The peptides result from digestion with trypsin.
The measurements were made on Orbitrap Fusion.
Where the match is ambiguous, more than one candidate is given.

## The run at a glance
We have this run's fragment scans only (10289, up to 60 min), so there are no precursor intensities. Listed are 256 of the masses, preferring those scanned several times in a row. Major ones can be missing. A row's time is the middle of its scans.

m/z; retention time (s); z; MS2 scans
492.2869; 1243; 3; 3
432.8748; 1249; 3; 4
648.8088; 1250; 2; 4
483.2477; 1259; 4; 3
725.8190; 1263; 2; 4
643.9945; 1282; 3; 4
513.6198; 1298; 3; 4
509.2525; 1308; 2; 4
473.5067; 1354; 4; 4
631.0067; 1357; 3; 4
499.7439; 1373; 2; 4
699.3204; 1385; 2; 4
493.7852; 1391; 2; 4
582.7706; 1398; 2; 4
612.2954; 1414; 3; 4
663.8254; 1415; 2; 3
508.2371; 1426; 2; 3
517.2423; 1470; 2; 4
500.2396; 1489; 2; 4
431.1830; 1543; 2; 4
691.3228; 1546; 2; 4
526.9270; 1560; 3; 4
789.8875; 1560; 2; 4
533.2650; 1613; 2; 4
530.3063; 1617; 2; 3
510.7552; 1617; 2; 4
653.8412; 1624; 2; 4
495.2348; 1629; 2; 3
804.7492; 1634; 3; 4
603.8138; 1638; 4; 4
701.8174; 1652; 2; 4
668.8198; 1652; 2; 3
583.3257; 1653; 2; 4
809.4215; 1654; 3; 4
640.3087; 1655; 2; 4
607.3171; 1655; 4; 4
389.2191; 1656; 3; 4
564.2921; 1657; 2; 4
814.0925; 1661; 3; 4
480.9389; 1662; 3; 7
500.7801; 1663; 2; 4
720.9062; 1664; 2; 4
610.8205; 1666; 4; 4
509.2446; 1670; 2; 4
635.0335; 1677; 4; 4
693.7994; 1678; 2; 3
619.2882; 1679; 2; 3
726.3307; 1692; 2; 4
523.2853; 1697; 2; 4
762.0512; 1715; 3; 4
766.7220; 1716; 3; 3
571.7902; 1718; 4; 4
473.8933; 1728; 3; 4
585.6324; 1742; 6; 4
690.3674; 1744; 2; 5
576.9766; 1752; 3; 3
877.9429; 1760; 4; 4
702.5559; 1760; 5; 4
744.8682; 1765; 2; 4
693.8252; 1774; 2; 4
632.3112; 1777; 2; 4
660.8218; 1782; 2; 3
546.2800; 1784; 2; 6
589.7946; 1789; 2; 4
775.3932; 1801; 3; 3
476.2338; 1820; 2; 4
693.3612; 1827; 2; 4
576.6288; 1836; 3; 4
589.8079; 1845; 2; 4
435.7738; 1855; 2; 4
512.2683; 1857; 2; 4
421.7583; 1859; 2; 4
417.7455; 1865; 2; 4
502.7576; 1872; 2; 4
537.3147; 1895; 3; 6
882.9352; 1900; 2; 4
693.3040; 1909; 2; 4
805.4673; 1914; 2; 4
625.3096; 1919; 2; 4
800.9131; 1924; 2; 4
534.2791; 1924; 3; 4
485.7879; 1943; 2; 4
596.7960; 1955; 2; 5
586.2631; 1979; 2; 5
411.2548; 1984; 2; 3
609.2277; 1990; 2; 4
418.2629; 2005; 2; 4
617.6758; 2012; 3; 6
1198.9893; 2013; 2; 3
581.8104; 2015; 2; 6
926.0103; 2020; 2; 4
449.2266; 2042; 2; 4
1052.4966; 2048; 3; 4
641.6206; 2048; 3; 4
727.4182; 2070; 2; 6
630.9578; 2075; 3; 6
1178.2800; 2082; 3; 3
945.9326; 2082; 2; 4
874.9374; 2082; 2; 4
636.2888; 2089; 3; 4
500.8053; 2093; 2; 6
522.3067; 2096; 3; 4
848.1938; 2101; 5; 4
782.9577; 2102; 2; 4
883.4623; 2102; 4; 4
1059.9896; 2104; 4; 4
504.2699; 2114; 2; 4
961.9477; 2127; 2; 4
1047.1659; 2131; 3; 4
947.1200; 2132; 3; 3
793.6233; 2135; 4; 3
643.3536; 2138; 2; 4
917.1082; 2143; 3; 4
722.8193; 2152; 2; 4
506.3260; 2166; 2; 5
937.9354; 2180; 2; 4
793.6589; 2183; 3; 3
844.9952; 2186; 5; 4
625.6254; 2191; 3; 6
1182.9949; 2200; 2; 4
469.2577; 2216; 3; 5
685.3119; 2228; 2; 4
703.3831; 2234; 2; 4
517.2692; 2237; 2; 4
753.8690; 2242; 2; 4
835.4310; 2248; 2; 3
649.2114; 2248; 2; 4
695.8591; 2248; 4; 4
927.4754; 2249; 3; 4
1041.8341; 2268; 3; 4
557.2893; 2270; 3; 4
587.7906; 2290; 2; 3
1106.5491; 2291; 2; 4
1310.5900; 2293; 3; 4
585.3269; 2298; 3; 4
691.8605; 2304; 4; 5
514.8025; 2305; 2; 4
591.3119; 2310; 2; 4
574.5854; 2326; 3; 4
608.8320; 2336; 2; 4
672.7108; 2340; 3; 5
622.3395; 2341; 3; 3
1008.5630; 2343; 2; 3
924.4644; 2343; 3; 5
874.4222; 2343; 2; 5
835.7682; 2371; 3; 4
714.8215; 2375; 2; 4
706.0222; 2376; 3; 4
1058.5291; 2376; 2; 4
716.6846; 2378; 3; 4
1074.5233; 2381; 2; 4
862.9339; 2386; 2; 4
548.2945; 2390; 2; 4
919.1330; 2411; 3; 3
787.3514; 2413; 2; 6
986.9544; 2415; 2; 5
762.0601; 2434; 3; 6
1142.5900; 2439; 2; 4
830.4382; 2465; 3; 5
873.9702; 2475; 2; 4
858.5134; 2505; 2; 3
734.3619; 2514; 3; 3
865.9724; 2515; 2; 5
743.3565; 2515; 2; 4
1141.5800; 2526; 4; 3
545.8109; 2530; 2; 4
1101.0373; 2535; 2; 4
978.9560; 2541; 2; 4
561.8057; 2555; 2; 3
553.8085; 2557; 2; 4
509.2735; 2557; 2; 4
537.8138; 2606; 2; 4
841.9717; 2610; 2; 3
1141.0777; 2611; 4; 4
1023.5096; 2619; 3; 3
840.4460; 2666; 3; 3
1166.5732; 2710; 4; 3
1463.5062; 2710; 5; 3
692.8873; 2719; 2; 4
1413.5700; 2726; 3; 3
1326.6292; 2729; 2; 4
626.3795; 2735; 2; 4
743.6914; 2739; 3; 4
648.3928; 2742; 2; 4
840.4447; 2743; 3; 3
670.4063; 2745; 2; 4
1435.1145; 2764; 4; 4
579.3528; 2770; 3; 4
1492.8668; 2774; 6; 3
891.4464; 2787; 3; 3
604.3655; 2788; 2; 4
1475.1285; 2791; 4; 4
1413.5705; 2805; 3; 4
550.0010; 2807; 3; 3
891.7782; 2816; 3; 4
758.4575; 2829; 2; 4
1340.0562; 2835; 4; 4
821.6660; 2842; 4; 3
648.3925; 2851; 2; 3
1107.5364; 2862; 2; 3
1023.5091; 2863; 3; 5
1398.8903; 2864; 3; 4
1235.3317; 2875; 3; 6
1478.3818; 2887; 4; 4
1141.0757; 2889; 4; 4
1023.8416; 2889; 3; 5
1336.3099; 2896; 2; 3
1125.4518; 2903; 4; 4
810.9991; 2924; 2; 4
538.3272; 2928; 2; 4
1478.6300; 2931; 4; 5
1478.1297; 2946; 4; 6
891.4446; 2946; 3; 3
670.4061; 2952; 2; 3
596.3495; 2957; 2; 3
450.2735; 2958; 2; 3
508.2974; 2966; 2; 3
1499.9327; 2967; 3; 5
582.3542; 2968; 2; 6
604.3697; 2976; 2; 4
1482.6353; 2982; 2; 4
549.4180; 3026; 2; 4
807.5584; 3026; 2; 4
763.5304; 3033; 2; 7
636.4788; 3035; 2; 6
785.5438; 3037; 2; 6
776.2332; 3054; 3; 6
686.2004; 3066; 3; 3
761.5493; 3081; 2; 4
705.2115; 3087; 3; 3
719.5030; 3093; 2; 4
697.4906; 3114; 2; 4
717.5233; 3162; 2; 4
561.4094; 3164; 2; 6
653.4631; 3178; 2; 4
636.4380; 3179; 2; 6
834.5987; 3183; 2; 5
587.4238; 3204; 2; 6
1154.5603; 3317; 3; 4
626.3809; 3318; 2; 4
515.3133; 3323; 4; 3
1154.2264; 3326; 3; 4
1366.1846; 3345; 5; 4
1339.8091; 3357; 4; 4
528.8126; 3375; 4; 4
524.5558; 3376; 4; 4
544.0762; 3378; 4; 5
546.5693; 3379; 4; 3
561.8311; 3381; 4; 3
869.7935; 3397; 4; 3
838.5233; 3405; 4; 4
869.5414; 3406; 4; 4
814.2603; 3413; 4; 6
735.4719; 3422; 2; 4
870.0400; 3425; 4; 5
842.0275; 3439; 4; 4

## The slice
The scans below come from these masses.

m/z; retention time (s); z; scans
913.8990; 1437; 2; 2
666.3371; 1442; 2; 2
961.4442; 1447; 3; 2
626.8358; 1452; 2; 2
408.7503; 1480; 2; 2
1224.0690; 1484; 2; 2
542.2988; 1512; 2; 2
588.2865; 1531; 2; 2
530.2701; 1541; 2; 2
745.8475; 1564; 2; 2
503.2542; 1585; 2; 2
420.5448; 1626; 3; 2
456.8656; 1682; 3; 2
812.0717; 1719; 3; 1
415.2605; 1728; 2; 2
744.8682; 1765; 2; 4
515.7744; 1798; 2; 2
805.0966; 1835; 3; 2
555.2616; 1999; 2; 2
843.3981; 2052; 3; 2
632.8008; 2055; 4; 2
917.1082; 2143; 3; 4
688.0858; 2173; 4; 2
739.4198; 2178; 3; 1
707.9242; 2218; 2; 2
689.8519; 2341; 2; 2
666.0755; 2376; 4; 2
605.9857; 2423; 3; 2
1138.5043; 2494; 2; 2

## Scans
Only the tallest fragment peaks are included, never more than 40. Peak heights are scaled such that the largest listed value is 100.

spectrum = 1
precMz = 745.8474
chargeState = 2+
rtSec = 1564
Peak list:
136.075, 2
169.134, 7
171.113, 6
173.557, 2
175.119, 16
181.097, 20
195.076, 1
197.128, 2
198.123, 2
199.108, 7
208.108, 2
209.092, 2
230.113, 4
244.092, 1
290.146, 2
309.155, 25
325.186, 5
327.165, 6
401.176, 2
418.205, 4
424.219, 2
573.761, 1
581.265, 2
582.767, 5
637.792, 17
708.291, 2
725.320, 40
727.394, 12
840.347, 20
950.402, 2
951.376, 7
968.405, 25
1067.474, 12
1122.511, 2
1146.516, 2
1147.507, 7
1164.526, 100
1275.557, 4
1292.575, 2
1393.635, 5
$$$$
Peak labels:
136.075,Y immonium
169.134,internal-PV-CO
171.113,a2
175.119,y1
181.097,b2-H2O
197.128,internal-PV
199.108,b2
230.113,internal-TQ
244.092,internal-QD
290.146,y2
309.155,b3-H2O
325.186,internal-QPV
327.165,b3
401.176,y3-NH3
418.205,y3
424.219,b4
573.761,y10-H2O^2+
581.265,y4
582.767,y10^2+
637.792,y11-H2O^2+
708.291,y6-NH3
725.320,y6
840.347,y7
950.402,y8-H2O
951.376,y8-NH3
968.405,y8
1067.474,y9
1146.516,y10-H2O
1147.507,y10-NH3
1164.526,y10
1275.557,y11-NH3
1292.575,y11
1393.635,y12
Candidate: PTQPVQDSGYQDR, probability 0.99

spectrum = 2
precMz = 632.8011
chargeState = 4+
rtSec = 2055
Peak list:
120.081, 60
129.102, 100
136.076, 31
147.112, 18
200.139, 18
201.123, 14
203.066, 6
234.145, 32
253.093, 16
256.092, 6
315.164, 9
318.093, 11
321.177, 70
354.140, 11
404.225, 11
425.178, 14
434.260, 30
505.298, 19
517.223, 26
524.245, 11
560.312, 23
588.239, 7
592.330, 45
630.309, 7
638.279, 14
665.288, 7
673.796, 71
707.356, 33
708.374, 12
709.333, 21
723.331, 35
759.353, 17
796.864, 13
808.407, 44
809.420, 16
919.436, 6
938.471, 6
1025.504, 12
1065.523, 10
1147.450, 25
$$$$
Peak labels:
120.081,F immonium
129.102,y1-H2O
136.076,Y immonium
147.112,y1
200.139,b2
201.123,internal-IS
203.066,internal-DS
234.145,y2
253.093,internal-HD
315.164,b3
318.093,internal-DSD
321.177,y3
354.140,internal-THD
425.178,internal-ATHD
434.260,y4
505.298,y5
517.223,b5
592.330,y6
630.309,b6
665.288,b12-NH3^2+
673.796,b12^2+
707.356,y7
709.333,y13-NH3^2+
723.331,b13^2+
759.353,b7
796.864,b14^2+
808.407,y8
919.436,y9-NH3
1065.523,y10-H2O
Candidate: AKDSDLEYATHDVFQTDSAISSK, probability 0.99

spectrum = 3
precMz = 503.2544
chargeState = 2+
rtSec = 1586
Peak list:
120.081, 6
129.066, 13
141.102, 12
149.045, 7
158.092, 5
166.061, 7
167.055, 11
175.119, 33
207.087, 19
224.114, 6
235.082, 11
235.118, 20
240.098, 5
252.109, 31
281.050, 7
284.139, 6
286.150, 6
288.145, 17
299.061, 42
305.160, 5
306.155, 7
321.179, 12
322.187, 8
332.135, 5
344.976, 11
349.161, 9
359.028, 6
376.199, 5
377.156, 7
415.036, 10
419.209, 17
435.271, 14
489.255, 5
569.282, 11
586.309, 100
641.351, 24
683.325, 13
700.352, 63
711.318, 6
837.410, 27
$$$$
Peak labels:
141.102,a2
158.092,y1-NH3
175.119,y1
224.114,internal-HN-CO
235.118,internal-PH
252.109,internal-HN
284.139,internal-PW
286.150,y2-NH3
288.145,b3-H2O
306.155,b3
349.161,internal-PHN
419.209,y6^2+
489.255,y3
569.282,y4-NH3
586.309,y4
683.325,y5-NH3
700.352,y5
837.410,y6
Candidate: APHNPWQR, probability 0.99

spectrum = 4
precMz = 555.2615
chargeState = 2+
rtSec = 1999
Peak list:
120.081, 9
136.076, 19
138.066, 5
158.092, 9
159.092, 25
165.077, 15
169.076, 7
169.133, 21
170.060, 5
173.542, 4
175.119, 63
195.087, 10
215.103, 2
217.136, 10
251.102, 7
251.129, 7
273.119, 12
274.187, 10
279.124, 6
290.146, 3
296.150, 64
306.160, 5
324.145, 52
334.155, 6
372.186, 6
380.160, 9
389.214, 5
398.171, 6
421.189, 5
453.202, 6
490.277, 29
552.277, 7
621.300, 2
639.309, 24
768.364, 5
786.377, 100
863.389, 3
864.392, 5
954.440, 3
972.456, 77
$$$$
Peak labels:
120.081,F immonium
136.076,Y immonium
158.092,y1-NH3
159.092,W immonium
175.119,y1
215.103,internal-VD
251.102,internal-SY
273.119,y2-NH3
290.146,y2
296.150,a2
306.160,internal-WF-CO
324.145,b2
334.155,internal-WF
372.186,y3-NH3
380.160,internal-FSY-H2O
389.214,y3
398.171,internal-FSY
421.189,internal-WFS
453.202,b3-H2O
552.277,y4
621.300,y5-H2O
639.309,y5
768.364,y6-H2O
786.377,y6
954.440,y7-H2O
972.456,y7
Candidate: HWFSYVDR, probability 0.99

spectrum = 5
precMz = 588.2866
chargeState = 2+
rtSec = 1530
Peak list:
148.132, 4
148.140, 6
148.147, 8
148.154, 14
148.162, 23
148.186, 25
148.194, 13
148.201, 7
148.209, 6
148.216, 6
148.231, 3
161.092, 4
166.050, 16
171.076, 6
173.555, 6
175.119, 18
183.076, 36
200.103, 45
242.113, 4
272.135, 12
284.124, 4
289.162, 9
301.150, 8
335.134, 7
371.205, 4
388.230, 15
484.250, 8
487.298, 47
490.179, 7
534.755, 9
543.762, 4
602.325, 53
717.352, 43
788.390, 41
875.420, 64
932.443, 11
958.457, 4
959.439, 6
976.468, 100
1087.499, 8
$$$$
Peak labels:
175.119,y1
183.076,b2-NH3
200.103,b2
272.135,y2-NH3
284.124,b3-NH3
289.162,y2
301.150,b3
371.205,y3-NH3
388.230,y3
487.298,y4
543.762,y10-H2O^2+
602.325,y5
717.352,y6
788.390,y7
875.420,y8
958.457,y9-H2O
959.439,y9-NH3
976.468,y9
1087.499,y10-NH3
Candidate: AQTSADDVVNR, probability 0.99

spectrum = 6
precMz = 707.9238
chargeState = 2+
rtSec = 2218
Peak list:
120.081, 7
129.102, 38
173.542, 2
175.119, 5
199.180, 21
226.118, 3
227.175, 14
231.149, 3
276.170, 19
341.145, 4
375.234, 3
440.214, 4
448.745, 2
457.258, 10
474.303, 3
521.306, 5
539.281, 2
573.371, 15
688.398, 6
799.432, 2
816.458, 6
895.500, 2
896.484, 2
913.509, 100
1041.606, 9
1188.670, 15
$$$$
Peak labels:
120.081,F immonium
175.119,y1
199.180,a2
226.118,internal-PQ
227.175,b2
276.170,internal-FK
341.145,internal-PQD
375.234,y3
440.214,internal-PQDV
448.745,y8-NH3^2+
457.258,y8^2+
474.303,y4
521.306,y9^2+
539.281,internal-PQDVV
573.371,y5
688.398,y6
799.432,y7-NH3
816.458,y7
895.500,y8-H2O
896.484,y8-NH3
913.509,y8
1041.606,y9
1188.670,y10
Candidate: LIFKPQDVVSIR, probability 0.99

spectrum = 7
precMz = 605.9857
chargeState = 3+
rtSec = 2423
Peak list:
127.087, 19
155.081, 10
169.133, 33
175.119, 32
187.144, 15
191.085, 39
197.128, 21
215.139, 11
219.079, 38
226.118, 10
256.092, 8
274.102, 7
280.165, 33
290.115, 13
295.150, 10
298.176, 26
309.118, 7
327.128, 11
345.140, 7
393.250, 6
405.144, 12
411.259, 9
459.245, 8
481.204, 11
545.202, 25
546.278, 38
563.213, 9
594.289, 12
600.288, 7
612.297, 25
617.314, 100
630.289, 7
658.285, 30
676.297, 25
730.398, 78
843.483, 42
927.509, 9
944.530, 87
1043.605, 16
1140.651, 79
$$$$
Peak labels:
155.081,b2-CH4SO
169.133,internal-PV-CO
175.119,y1
187.144,internal-TI-CO
191.085,a2
197.128,internal-PV
215.139,internal-TI
219.079,b2
226.118,b3-CH4SO
256.092,internal-DGT-H2O
274.102,internal-DGT
280.165,internal-PVT-H2O
290.115,b3
295.150,y2-NH3
298.176,internal-PVT
345.140,internal-ADGT
405.144,b4
411.259,internal-TIPV
459.245,y3
545.202,b6-H2O
546.278,y4
563.213,b6
600.288,y5-NH3
612.297,b7-CH4SO
617.314,y5
658.285,b7-H2O
676.297,b7
730.398,y6
843.483,y7
927.509,y8-NH3
944.530,y8
1043.605,y9
1140.651,y10
Candidate: M[+15.9949]AADGTIPVTLIASFHR, probability 0.99

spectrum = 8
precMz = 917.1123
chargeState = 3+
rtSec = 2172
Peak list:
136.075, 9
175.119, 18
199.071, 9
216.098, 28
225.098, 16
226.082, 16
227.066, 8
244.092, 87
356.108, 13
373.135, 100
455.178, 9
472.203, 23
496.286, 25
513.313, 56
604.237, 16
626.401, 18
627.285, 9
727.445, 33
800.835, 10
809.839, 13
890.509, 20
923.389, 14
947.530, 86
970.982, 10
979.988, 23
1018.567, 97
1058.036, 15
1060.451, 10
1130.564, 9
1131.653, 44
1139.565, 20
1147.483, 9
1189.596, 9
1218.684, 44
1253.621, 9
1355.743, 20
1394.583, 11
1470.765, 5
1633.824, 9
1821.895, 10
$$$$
Peak labels:
136.075,Y immonium
175.119,y1
216.098,a2
225.098,internal-HS
226.082,b2-H2O
227.066,b2-NH3
244.092,b2
356.108,b3-NH3
373.135,b3
455.178,b4-NH3
472.203,b4
496.286,y4-NH3
513.313,y4
626.401,y5
727.445,y6
800.835,b14-H2O^2+
809.839,b14^2+
890.509,y7
947.530,y8
970.982,y17-H2O^2+
979.988,y17^2+
1018.567,y9
1058.036,y19^2+
1130.564,y20-H2O^2+
1131.653,y10
1139.565,y20^2+
1218.684,y11
1253.621,y22^2+
1355.743,y12
1394.583,b12
1470.765,y13
1633.824,y14
1821.895,y16
Candidate: NEEVYGVHSTYDHSLAGYTLPLQR, probability 0.99

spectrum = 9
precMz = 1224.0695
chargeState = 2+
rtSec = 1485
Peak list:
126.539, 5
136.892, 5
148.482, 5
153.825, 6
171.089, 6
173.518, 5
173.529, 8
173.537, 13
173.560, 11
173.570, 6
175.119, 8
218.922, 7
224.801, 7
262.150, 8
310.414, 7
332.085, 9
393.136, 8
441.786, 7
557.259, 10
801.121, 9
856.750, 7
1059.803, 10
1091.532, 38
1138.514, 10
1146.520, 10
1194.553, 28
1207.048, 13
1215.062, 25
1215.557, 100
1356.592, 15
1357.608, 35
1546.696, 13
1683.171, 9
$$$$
Peak labels:
175.119,y1
262.150,y2
557.259,b5
1091.532,y10
1215.062,p-H2O^2+
1215.557,p-NH3^2+
1356.592,b12
1546.696,y14
Candidate: HGPQHSTRPENDTVSLNGEESR, probability 0.60; anything else, probability 0.40

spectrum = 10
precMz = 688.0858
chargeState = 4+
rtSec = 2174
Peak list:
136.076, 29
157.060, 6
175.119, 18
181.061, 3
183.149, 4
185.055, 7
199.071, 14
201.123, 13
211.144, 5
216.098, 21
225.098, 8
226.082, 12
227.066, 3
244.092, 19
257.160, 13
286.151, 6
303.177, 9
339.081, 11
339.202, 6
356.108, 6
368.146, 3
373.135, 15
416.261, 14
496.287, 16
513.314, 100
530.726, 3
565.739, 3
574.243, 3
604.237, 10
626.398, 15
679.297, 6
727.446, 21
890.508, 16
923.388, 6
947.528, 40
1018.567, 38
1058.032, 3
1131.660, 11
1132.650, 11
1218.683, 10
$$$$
Same neutral mass as scan 8, in a different charge state and at about the same time. Shared peaks include that scan's y5, y6, y7, y8, y9, y10, y11 and y19^2+.
Peak labels:
136.076,Y immonium
175.119,y1
183.149,internal-LP-CO
201.123,internal-SL
211.144,internal-LP
216.098,a2
225.098,internal-HS
226.082,b2-H2O
227.066,b2-NH3
244.092,b2
257.160,y4^2+
286.151,y2-NH3
303.177,y2
339.202,internal-PLQ
356.108,b3-NH3
373.135,b3
416.261,y3
496.287,y4-NH3
513.314,y4
626.398,y5
727.446,y6
890.508,y7
947.528,y8
1018.567,y9
1058.032,y19^2+
1131.660,y10
1218.683,y11
Candidate: NEEVYGVHSTYDHSLAGYTLPLQR, probability 0.99

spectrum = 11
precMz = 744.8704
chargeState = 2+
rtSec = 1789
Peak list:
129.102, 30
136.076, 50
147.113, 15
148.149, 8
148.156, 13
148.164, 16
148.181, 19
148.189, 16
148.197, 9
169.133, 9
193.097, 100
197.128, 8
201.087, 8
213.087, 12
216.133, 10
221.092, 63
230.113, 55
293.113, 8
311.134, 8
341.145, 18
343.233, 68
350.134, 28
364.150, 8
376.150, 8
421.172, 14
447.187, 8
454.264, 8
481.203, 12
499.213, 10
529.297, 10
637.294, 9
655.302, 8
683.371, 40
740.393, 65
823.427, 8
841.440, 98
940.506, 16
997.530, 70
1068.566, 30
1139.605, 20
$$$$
Peak labels:
129.102,y1-H2O
136.076,Y immonium
147.113,y1
169.133,internal-PV-CO
193.097,a2
197.128,internal-PV
201.087,internal-EA
221.092,b2
293.113,internal-YE
341.145,internal-PGGE
343.233,y3
350.134,b3
364.150,internal-YEA
421.172,b4
454.264,y4-H2O
529.297,y5
683.371,y7
740.393,y8
823.427,y9-H2O
841.440,y9
940.506,y10
997.530,y11
1068.566,y12
1139.605,y13
Candidate: GYEAAGVTGPGGEPVK, probability 0.99

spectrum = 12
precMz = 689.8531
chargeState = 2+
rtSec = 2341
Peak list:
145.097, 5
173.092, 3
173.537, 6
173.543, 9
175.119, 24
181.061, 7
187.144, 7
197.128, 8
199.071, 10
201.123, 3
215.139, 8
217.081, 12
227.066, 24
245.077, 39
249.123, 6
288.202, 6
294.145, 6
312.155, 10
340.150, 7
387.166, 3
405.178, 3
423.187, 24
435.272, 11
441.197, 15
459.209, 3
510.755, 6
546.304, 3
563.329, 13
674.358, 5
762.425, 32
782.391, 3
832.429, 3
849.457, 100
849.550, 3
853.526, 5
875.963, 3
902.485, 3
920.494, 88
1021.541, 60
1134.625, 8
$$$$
Peak labels:
145.097,internal-TA-CO
173.092,internal-TA
175.119,y1
187.144,internal-LT-CO
197.128,internal-LT-H2O
215.139,internal-LT
217.081,a2
227.066,b2-H2O
245.077,b2
288.202,y2
340.150,b3-H2O
435.272,y3
441.197,b4-H2O
459.209,b4
546.304,y4-NH3
563.329,y4
674.358,y5-NH3
762.425,y6
832.429,y7-NH3
849.457,y7
902.485,y8-H2O
920.494,y8
1021.541,y9
1134.625,y10
Candidate: EDLTASAQQFLR, probability 0.99

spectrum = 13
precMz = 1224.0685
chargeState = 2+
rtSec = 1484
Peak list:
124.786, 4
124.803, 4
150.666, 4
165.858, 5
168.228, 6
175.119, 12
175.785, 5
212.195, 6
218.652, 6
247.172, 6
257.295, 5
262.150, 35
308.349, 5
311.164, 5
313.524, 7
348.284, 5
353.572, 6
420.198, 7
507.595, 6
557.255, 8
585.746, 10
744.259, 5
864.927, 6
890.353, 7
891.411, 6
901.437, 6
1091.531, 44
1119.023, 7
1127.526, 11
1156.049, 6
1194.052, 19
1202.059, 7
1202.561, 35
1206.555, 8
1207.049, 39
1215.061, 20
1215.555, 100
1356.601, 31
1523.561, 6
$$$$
Peak labels:
175.119,y1
262.150,y2
420.198,b4
557.255,b5
891.411,y8
901.437,b8
1091.531,y10
1127.526,b10
1206.555,y11
1215.061,p-H2O^2+
1215.555,p-NH3^2+
1356.601,b12
Candidate: HGPQHSTRPENDTVSLNGEESR, probability 0.90

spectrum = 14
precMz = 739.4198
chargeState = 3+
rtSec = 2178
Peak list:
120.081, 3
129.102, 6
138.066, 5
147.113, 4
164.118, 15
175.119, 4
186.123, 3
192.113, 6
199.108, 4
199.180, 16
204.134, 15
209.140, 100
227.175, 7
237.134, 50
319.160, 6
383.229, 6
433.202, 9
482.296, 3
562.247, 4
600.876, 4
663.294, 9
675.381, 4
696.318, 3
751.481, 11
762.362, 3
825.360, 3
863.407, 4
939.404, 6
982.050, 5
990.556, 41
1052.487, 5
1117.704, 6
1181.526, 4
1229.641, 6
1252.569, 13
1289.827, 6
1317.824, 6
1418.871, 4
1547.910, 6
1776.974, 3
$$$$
Peak labels:
129.102,y1-H2O
147.113,y1
186.123,y2-H2O
199.108,internal-PT
204.134,y2
209.140,a2
237.134,b2
319.160,y3
383.229,internal-PTLA
433.202,y4
482.296,internal-PTLAV
562.247,y5
663.294,y6
762.362,y7
863.407,y8
982.050,y19-NH3^2+
990.556,y19^2+
1229.641,y12
Candidate: HVPTLAVLRPGIVTVTENDGK, probability 0.99

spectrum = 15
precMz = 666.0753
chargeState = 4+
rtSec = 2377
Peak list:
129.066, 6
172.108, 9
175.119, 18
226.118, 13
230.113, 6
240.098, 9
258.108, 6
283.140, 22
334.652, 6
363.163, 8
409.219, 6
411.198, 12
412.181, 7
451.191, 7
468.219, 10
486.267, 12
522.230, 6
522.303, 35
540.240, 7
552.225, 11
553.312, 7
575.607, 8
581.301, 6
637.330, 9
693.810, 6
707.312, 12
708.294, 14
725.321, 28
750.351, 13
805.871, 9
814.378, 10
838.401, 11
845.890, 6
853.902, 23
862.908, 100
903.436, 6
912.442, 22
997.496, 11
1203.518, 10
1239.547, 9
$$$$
Peak labels: none
Candidate: no peptide assigned

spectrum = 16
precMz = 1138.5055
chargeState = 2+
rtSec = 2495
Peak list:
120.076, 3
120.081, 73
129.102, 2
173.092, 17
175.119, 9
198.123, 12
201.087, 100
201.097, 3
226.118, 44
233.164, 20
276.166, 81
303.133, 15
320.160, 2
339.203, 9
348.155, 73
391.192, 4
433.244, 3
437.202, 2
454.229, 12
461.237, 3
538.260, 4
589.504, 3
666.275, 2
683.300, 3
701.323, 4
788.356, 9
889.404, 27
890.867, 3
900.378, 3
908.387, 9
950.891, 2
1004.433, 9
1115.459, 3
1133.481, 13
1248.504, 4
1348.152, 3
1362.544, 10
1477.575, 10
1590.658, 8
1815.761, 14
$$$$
Peak labels:
120.081,F immonium
173.092,a2
175.119,y1
198.123,internal-PQ-CO
201.087,b2
226.118,internal-PQ
276.166,y2
320.160,a3
339.203,internal-IPQ
348.155,b3
391.192,y3
433.244,a4
454.229,internal-PQLD
461.237,b4
538.260,y4
683.300,internal-PQLDND
701.323,y5
788.356,y6
889.404,y7
908.387,y15^2+
1004.433,y8
1115.459,y9-H2O
1133.481,y9
1248.504,y10
1362.544,y11
1477.575,y12
1590.658,y13
1815.761,y15
Candidate: AEFIPQLDNDEDTSYFDTR, probability 0.99

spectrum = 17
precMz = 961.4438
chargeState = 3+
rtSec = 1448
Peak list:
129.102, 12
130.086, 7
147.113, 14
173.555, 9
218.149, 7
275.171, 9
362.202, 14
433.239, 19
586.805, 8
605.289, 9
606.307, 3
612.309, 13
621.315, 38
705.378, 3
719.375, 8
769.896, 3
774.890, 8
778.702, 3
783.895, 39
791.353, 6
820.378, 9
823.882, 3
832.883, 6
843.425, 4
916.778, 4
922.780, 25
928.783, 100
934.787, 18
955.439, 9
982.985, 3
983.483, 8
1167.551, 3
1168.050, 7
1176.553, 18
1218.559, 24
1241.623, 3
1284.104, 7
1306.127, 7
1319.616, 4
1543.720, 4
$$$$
Peak labels:
129.102,y1-H2O
130.086,y1-NH3
147.113,y1
218.149,y2
275.171,y3
362.202,y4
433.239,y5
586.805,b10^2+
605.289,y7
621.315,b11-H3PO4^2+
719.375,b13-H3PO4^2+
783.895,b14-H3PO4^2+
791.353,b7
820.378,y10
823.882,b14-H2O^2+
832.883,b14^2+
928.783,p-H3PO4^3+
955.439,p-H2O^3+
982.985,b18-H3PO4^2+
1176.553,b23-H3PO4^2+
1218.559,y14
1241.623,b11-H3PO4
1284.104,b26-H3PO4^2+
1319.616,b27-H3PO4^2+
1543.720,y17
Candidate: EESSTTRPRKS[+79.9663]PVEPTAESGAGDASGAK, probability 0.85; anything else, probability 0.15

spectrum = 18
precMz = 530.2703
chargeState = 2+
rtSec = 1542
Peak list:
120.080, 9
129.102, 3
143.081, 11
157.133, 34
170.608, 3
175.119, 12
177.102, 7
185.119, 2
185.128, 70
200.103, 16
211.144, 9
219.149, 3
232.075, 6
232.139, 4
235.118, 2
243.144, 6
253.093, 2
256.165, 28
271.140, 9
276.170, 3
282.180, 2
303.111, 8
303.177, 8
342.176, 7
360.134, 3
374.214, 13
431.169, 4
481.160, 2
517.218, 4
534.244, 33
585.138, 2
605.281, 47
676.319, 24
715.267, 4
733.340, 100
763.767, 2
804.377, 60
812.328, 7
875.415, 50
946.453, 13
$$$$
Peak labels:
143.081,internal-AA
157.133,a2
175.119,y1
185.128,b2
200.103,internal-AAG
232.075,internal-AC[+57.0215]
232.139,y2
256.165,b3
271.140,internal-AAAG
303.111,internal-AAC[+57.0215]
303.177,y3
360.134,internal-GAAC[+57.0215]
374.214,y4
517.218,y5-NH3
534.244,y5
605.281,y6
676.319,y7
733.340,y8
804.377,y9
875.415,y10
946.453,y11
Candidate: LAAAGAAC[+57.0215]AAGR, probability 0.99

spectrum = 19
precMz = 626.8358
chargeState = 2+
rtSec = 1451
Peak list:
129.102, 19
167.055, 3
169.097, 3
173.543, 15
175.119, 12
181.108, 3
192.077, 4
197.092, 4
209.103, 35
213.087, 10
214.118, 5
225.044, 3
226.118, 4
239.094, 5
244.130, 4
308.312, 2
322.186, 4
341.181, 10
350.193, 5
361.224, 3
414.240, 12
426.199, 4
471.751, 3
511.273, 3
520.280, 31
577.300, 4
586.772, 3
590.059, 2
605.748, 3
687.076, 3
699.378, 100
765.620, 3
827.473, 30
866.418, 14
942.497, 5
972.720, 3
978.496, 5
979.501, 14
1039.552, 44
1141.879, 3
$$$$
Peak labels:
175.119,y1
197.092,b2-NH3
213.087,internal-PD
214.118,b2
226.118,internal-PQ
244.130,internal-DK
341.181,internal-PDK
350.193,y6^2+
414.240,y7^2+
426.199,b4
471.751,y8^2+
511.273,y9-H2O^2+
520.280,y9^2+
577.300,y10^2+
699.378,y6
827.473,y7
942.497,y8
1039.552,y9
Candidate: VNPDKPQEAVR, probability 0.99

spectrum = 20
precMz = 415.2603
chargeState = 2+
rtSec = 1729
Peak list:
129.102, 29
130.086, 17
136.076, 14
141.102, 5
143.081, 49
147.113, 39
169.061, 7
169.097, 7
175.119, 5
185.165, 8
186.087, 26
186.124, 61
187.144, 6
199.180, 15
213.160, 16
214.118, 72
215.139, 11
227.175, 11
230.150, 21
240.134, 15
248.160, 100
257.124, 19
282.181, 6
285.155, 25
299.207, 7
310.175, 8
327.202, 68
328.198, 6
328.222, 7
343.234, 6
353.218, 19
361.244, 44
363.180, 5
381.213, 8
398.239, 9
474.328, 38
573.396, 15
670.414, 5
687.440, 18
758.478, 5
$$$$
Peak labels:
129.102,y1-H2O
130.086,y1-NH3
143.081,b2
147.113,y1
185.165,internal-VL-CO
186.087,internal-AN
186.124,internal-NV-CO
187.144,internal-IT-CO
199.180,internal-LI-CO
213.160,internal-VL
214.118,internal-NV
215.139,internal-IT
227.175,internal-LI
230.150,y2-H2O
248.160,y2
257.124,b3
285.155,internal-ANV
327.202,internal-NVL
328.222,internal-LIT
343.234,y3-H2O
361.244,y3
398.239,internal-ANVL
474.328,y4
573.396,y5
670.414,y6-NH3
687.440,y6
758.478,y7
Candidate: AANVLITK, probability 0.99

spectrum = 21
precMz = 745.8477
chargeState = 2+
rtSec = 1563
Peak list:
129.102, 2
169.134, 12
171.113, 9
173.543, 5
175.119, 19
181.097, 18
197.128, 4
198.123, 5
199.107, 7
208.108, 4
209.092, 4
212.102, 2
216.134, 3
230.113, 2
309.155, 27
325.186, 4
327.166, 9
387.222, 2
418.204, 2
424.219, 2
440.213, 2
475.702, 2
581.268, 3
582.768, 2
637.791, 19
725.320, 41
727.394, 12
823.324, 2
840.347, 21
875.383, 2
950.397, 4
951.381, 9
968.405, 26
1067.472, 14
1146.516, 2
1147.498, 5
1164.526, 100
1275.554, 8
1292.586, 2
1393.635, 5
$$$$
The same precursor as scan 1 and at about the same time. The peaks in common include that scan's y6, y7, y8, y9, y10, y10^2+, y11 and y12.
Peak labels:
169.134,internal-PV-CO
171.113,a2
175.119,y1
181.097,b2-H2O
197.128,internal-PV
199.107,b2
212.102,internal-TQ-H2O
230.113,internal-TQ
309.155,b3-H2O
325.186,internal-QPV
327.166,b3
418.204,y3
424.219,b4
440.213,internal-PVQD
475.702,y8-H2O^2+
581.268,y4
582.768,y10^2+
637.791,y11-H2O^2+
725.320,y6
823.324,y7-NH3
840.347,y7
950.397,y8-H2O
951.381,y8-NH3
968.405,y8
1067.472,y9
1146.516,y10-H2O
1147.498,y10-NH3
1164.526,y10
1275.554,y11-NH3
1292.586,y11
1393.635,y12
Candidate: PTQPVQDSGYQDR, probability 0.99

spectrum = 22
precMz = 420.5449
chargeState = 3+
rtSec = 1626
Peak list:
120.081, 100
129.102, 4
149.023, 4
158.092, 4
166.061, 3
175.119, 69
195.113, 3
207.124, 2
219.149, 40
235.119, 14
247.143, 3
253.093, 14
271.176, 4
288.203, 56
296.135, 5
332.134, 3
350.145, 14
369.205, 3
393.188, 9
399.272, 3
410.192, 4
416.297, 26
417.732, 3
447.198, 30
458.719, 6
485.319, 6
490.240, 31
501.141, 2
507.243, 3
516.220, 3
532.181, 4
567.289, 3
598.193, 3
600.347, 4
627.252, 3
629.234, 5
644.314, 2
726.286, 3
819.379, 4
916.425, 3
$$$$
Peak labels:
120.081,F immonium
158.092,y1-NH3
175.119,y1
195.113,internal-PP
207.124,internal-PH-CO
219.149,a2
235.119,internal-PH
247.143,b2
253.093,internal-HD
271.176,y2-NH3
288.203,y2
350.145,internal-PHD
399.272,y3-NH3
410.192,y6^2+
416.297,y3
447.198,internal-PPHD
458.719,y7^2+
501.141,internal-PHDC[+47.9847]
507.243,y8^2+
532.181,internal-HDC[+47.9847]K
567.289,y4
598.193,internal-PPHDC[+47.9847]
629.234,internal-PHDC[+47.9847]K
726.286,internal-PPHDC[+47.9847]K
819.379,y6
916.425,y7
Candidate: FVPPHDC[+47.9847]KLR, probability 0.90

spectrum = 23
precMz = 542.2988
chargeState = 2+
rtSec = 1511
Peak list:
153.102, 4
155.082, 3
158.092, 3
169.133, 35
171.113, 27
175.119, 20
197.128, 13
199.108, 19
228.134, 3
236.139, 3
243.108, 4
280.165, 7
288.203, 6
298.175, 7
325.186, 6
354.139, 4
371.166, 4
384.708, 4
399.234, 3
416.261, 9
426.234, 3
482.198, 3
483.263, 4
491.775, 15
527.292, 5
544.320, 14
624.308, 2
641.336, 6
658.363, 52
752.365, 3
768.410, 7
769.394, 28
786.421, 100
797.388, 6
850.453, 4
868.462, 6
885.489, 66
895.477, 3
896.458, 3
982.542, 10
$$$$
Peak labels:
158.092,y1-NH3
169.133,internal-PV-CO
171.113,a2
175.119,y1
197.128,internal-PV
199.108,b2
228.134,internal-VQ
243.108,internal-QN
280.165,b3-H2O
288.203,y2
298.175,b3
325.186,internal-PVQ
371.166,internal-QNQ
399.234,y3-NH3
416.261,y3
426.234,b4
483.263,y8-NH3^2+
491.775,y8^2+
527.292,y4-NH3
544.320,y4
641.336,y5-NH3
658.363,y5
769.394,y6-NH3
786.421,y6
868.462,y7-NH3
885.489,y7
982.542,y8
Candidate: TPVQNQQLR, probability 0.99

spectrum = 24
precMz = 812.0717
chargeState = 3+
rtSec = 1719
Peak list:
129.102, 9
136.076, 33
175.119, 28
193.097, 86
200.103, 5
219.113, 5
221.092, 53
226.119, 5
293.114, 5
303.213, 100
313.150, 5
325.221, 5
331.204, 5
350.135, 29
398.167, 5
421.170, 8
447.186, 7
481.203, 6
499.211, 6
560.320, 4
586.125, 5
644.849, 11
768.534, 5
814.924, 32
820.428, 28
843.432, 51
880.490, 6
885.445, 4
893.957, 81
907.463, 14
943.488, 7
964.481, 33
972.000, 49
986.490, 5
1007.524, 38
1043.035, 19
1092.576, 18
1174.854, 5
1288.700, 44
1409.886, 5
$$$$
Compared with scan 11, this peptide measures about 945.47 Da heavier. Recurring here: that scan's b2, b3 and b4. Moved by the same mass: that scan's y1 to 1092.576 (y10 here), y3 to 1288.700 (y12 here).
Peak labels:
136.076,Y immonium
175.119,y1
193.097,a2
200.103,internal-AAG
221.092,b2
293.114,internal-YE
303.213,y2
313.150,internal-TGPG
325.221,internal-PVK
350.135,b3
421.170,b4
560.320,y5
644.849,y12^2+
814.924,y16^2+
820.428,y7
843.432,y17^2+
885.445,y18-NH3^2+
893.957,y18^2+
907.463,y8
943.488,y19^2+
964.481,y9
972.000,y20^2+
1007.524,y21^2+
1043.035,y22^2+
1092.576,y10
1288.700,y12
Candidate: GYEAAGVTGPGGEPVKGSPYAADKR, probability 0.99

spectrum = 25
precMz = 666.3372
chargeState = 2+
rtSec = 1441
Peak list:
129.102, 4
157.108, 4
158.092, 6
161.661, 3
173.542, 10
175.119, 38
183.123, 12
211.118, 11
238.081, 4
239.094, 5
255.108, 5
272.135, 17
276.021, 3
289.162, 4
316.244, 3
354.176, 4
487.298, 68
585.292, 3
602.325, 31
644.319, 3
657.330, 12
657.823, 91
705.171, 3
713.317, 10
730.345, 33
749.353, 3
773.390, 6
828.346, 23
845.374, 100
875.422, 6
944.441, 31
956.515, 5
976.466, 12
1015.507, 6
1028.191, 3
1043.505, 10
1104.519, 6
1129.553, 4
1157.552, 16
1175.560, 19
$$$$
Against scan 5, this peptide measures about 156.10 Da heavier. The peaks in common include scan 5's y1, y2, y4, y5, y8 and y9.
Peak labels:
157.108,y1-H2O
158.092,y1-NH3
175.119,y1
211.118,b2-NH3
272.135,y2-NH3
289.162,y2
487.298,y4
585.292,y5-NH3
602.325,y5
657.330,p-H2O^2+
657.823,p-NH3^2+
713.317,b7-NH3
730.345,b7
828.346,b8-NH3
845.374,b8
875.422,y8
944.441,b9
976.466,y9
1043.505,b10
1104.519,y10
1129.553,a11
1157.552,b11
1175.560,y11
Candidate: RAQTSADDVVNR, probability 0.99

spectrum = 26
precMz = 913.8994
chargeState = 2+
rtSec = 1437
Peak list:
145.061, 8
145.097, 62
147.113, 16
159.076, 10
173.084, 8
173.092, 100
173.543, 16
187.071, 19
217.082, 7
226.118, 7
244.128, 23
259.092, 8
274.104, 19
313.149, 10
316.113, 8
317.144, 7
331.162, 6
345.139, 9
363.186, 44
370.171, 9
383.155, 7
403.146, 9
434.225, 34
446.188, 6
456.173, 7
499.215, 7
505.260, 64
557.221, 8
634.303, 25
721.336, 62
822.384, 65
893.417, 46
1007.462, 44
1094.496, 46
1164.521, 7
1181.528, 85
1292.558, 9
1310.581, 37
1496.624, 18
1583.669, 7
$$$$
Peak labels:
145.061,internal-SG
145.097,a2
147.113,y1
159.076,internal-AS
173.092,b2
187.071,internal-GE
217.082,internal-ES
226.118,b3-H2O
244.128,b3
259.092,internal-EE
274.104,internal-SGE
313.149,b4-H2O
316.113,internal-GEE
331.162,b4
345.139,internal-ASGE
363.186,y3
370.171,b5-H2O
403.146,internal-SGEE
434.225,y4
499.215,b6-H2O
505.260,y5
634.303,y6
721.336,y7
822.384,y8
893.417,y9
1007.462,y10
1094.496,y11
1181.528,y12
1292.558,y13-H2O
1310.581,y13
1496.624,y15
1583.669,y16
Candidate: TAASGEESSNATSEAASEK, probability 0.99

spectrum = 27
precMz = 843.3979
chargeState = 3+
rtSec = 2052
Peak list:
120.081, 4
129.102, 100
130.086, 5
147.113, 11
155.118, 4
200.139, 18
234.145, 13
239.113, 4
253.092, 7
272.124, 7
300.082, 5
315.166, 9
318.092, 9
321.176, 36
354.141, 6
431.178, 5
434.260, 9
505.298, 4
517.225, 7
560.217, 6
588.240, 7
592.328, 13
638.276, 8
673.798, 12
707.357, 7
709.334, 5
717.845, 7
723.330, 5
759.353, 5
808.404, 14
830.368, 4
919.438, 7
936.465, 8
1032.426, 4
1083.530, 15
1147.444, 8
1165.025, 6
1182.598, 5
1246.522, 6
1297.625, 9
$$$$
Same neutral mass as scan 2, at another charge and at about the same time. Shared peaks include that scan's y1, y2, y3, y4, y5, y6, y7 and y8.
Peak labels:
120.081,F immonium
129.102,y1-H2O
130.086,y1-NH3
147.113,y1
200.139,b2
234.145,y2
239.113,internal-TH
253.092,internal-HD
300.082,internal-DSD-H2O
315.166,b3
318.092,internal-DSD
321.176,y3
354.141,internal-THD
431.178,internal-DSDL
434.260,y4
505.298,y5
517.225,b5
592.328,y6
673.798,b12^2+
707.357,y7
709.334,y13-NH3^2+
717.845,y13^2+
723.330,b13^2+
759.353,b7
808.404,y8
919.438,y9-NH3
936.465,y9
1083.530,y10
1165.025,y21^2+
1182.598,y11
1297.625,y12
Candidate: AKDSDLEYATHDVFQTDSAISSK, probability 0.99

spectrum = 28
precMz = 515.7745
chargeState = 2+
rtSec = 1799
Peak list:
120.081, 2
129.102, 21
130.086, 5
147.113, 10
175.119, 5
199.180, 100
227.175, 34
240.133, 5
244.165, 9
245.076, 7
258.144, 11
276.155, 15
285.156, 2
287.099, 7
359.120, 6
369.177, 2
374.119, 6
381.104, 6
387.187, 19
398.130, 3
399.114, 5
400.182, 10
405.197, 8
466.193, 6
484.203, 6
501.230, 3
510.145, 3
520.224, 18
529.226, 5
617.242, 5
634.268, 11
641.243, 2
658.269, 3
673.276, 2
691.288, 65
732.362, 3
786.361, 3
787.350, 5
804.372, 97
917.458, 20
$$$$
Peak labels:
129.102,y1-H2O
130.086,y1-NH3
147.113,y1
199.180,a2
227.175,b2
245.076,internal-DE
258.144,y2-H2O
276.155,y2
285.156,internal-LGN
287.099,internal-GND
359.120,internal-NDE
374.119,internal-DEE
387.187,y3-H2O
400.182,internal-LGND
405.197,y3
520.224,y4
617.242,y5-NH3
634.268,y5
673.276,y6-H2O
691.288,y6
786.361,y7-H2O
787.350,y7-NH3
804.372,y7
917.458,y8
Candidate: ILLGNDEEK, probability 0.99

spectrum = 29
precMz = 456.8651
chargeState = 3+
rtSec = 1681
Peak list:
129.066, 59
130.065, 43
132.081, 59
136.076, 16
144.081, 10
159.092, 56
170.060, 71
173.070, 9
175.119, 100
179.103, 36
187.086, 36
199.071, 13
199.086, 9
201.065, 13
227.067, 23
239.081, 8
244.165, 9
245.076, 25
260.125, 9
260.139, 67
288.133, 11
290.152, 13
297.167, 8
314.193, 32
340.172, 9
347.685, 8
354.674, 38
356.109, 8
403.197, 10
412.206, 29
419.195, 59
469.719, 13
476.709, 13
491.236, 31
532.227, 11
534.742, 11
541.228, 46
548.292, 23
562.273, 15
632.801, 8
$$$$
Peak labels: none
Candidate: unknown

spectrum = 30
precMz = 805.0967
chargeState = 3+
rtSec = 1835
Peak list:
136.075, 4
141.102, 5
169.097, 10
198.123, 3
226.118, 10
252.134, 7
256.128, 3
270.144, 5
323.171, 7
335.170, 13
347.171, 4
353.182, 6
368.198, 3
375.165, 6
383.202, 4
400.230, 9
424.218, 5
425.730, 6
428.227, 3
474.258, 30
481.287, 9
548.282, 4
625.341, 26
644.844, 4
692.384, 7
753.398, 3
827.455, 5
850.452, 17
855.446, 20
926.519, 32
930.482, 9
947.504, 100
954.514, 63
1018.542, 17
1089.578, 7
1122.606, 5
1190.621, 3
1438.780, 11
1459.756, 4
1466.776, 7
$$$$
Peak labels:
136.075,Y immonium
141.102,internal-PA-CO
169.097,internal-PA
198.123,internal-QP-CO
226.118,internal-QP
252.134,internal-PAT-H2O
270.144,internal-PAT
323.171,internal-PPQ
375.165,internal-PGGY
383.202,y3-NH3
400.230,y3
425.730,y7^2+
428.227,b8^2+
474.258,y8^2+
481.287,b4
548.282,internal-PPQPQ
625.341,y5
692.384,b7
753.398,y6
827.455,a8
850.452,y7
855.446,b8
926.519,a9
930.482,y8-NH3
947.504,y8
954.514,b9
1018.542,y9
1089.578,y10
1122.606,b11
1190.621,y11
1438.780,a15
1459.756,y14
1466.776,b15
Candidate: RQPVPGGYVPATTAAPPQPQPQR, probability 0.99

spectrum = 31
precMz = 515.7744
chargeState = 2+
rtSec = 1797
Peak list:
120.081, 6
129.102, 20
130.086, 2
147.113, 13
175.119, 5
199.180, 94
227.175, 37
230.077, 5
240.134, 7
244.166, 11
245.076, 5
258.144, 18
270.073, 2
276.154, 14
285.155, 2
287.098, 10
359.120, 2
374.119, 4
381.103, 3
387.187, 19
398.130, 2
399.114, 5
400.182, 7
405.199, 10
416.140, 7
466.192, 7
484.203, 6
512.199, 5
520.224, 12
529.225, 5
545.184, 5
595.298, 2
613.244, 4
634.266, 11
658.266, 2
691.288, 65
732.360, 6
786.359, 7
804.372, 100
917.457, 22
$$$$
Same precursor as scan 28 and at about the same time. Recurring here: scan 28's y1, y2, y3, y4, y5, y6, y7 and y8.
Peak labels:
129.102,y1-H2O
130.086,y1-NH3
147.113,y1
199.180,a2
227.175,b2
230.077,internal-ND
245.076,internal-DE
258.144,y2-H2O
276.154,y2
285.155,internal-LGN
287.098,internal-GND
359.120,internal-NDE
374.119,internal-DEE
387.187,y3-H2O
400.182,internal-LGND
405.199,y3
416.140,internal-GNDE
520.224,y4
634.266,y5
691.288,y6
786.359,y7-H2O
804.372,y7
917.457,y8
Candidate: ILLGNDEEK, probability 0.99

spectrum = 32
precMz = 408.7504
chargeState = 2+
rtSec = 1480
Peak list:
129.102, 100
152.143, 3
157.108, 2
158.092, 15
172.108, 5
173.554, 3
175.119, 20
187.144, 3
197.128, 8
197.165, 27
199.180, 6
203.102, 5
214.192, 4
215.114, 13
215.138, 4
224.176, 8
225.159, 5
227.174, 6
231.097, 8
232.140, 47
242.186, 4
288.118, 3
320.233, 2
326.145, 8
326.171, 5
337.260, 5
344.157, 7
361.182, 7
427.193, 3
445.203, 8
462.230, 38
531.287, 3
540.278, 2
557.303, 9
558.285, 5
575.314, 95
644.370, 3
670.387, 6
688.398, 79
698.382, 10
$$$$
Peak labels:
157.108,y1-H2O
158.092,y1-NH3
175.119,y1
187.144,internal-LT-CO
197.128,internal-LT-H2O
199.180,internal-LL-CO
203.102,internal-TE-CO
214.192,a2
215.114,y2-NH3
215.138,internal-LT
224.176,b2-H2O
225.159,b2-NH3
227.174,internal-LL
231.097,internal-TE
232.140,y2
242.186,b2
288.118,internal-TEG
337.260,b3-H2O
344.157,y3-NH3
361.182,y3
445.203,y4-NH3
462.230,y4
557.303,y5-H2O
558.285,y5-NH3
575.314,y5
670.387,y6-H2O
688.398,y6
Candidate: KLLTEGR, probability 0.99

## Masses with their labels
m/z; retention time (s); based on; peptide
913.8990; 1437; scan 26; TAASGEESSNATSEAASEK
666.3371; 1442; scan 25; RAQTSADDVVNR
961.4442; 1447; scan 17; EESSTTRPRKS[+79.9663]PVEPTAESGAGDASGAK
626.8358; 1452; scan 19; VNPDKPQEAVR
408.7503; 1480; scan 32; KLLTEGR
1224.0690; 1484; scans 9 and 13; HGPQHSTRPENDTVSLNGEESR
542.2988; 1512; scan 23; TPVQNQQLR
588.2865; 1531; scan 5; AQTSADDVVNR
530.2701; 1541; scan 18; LAAAGAAC[+57.0215]AAGR
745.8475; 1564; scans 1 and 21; PTQPVQDSGYQDR
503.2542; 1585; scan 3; APHNPWQR
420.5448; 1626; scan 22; FVPPHDC[+47.9847]KLR
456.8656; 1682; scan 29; unassigned
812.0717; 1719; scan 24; GYEAAGVTGPGGEPVKGSPYAADKR
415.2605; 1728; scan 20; AANVLITK
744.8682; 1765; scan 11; GYEAAGVTGPGGEPVK
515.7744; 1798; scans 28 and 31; ILLGNDEEK
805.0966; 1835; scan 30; RQPVPGGYVPATTAAPPQPQPQR
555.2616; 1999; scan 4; HWFSYVDR
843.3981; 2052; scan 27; AKDSDLEYATHDVFQTDSAISSK
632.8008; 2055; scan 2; AKDSDLEYATHDVFQTDSAISSK
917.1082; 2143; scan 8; NEEVYGVHSTYDHSLAGYTLPLQR
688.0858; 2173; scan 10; NEEVYGVHSTYDHSLAGYTLPLQR
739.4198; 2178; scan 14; HVPTLAVLRPGIVTVTENDGK
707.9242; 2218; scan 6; LIFKPQDVVSIR
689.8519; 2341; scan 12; EDLTASAQQFLR
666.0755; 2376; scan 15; unassigned
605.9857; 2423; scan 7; M[+15.9949]AADGTIPVTLIASFHR
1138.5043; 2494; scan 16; AEFIPQLDNDEDTSYFDTR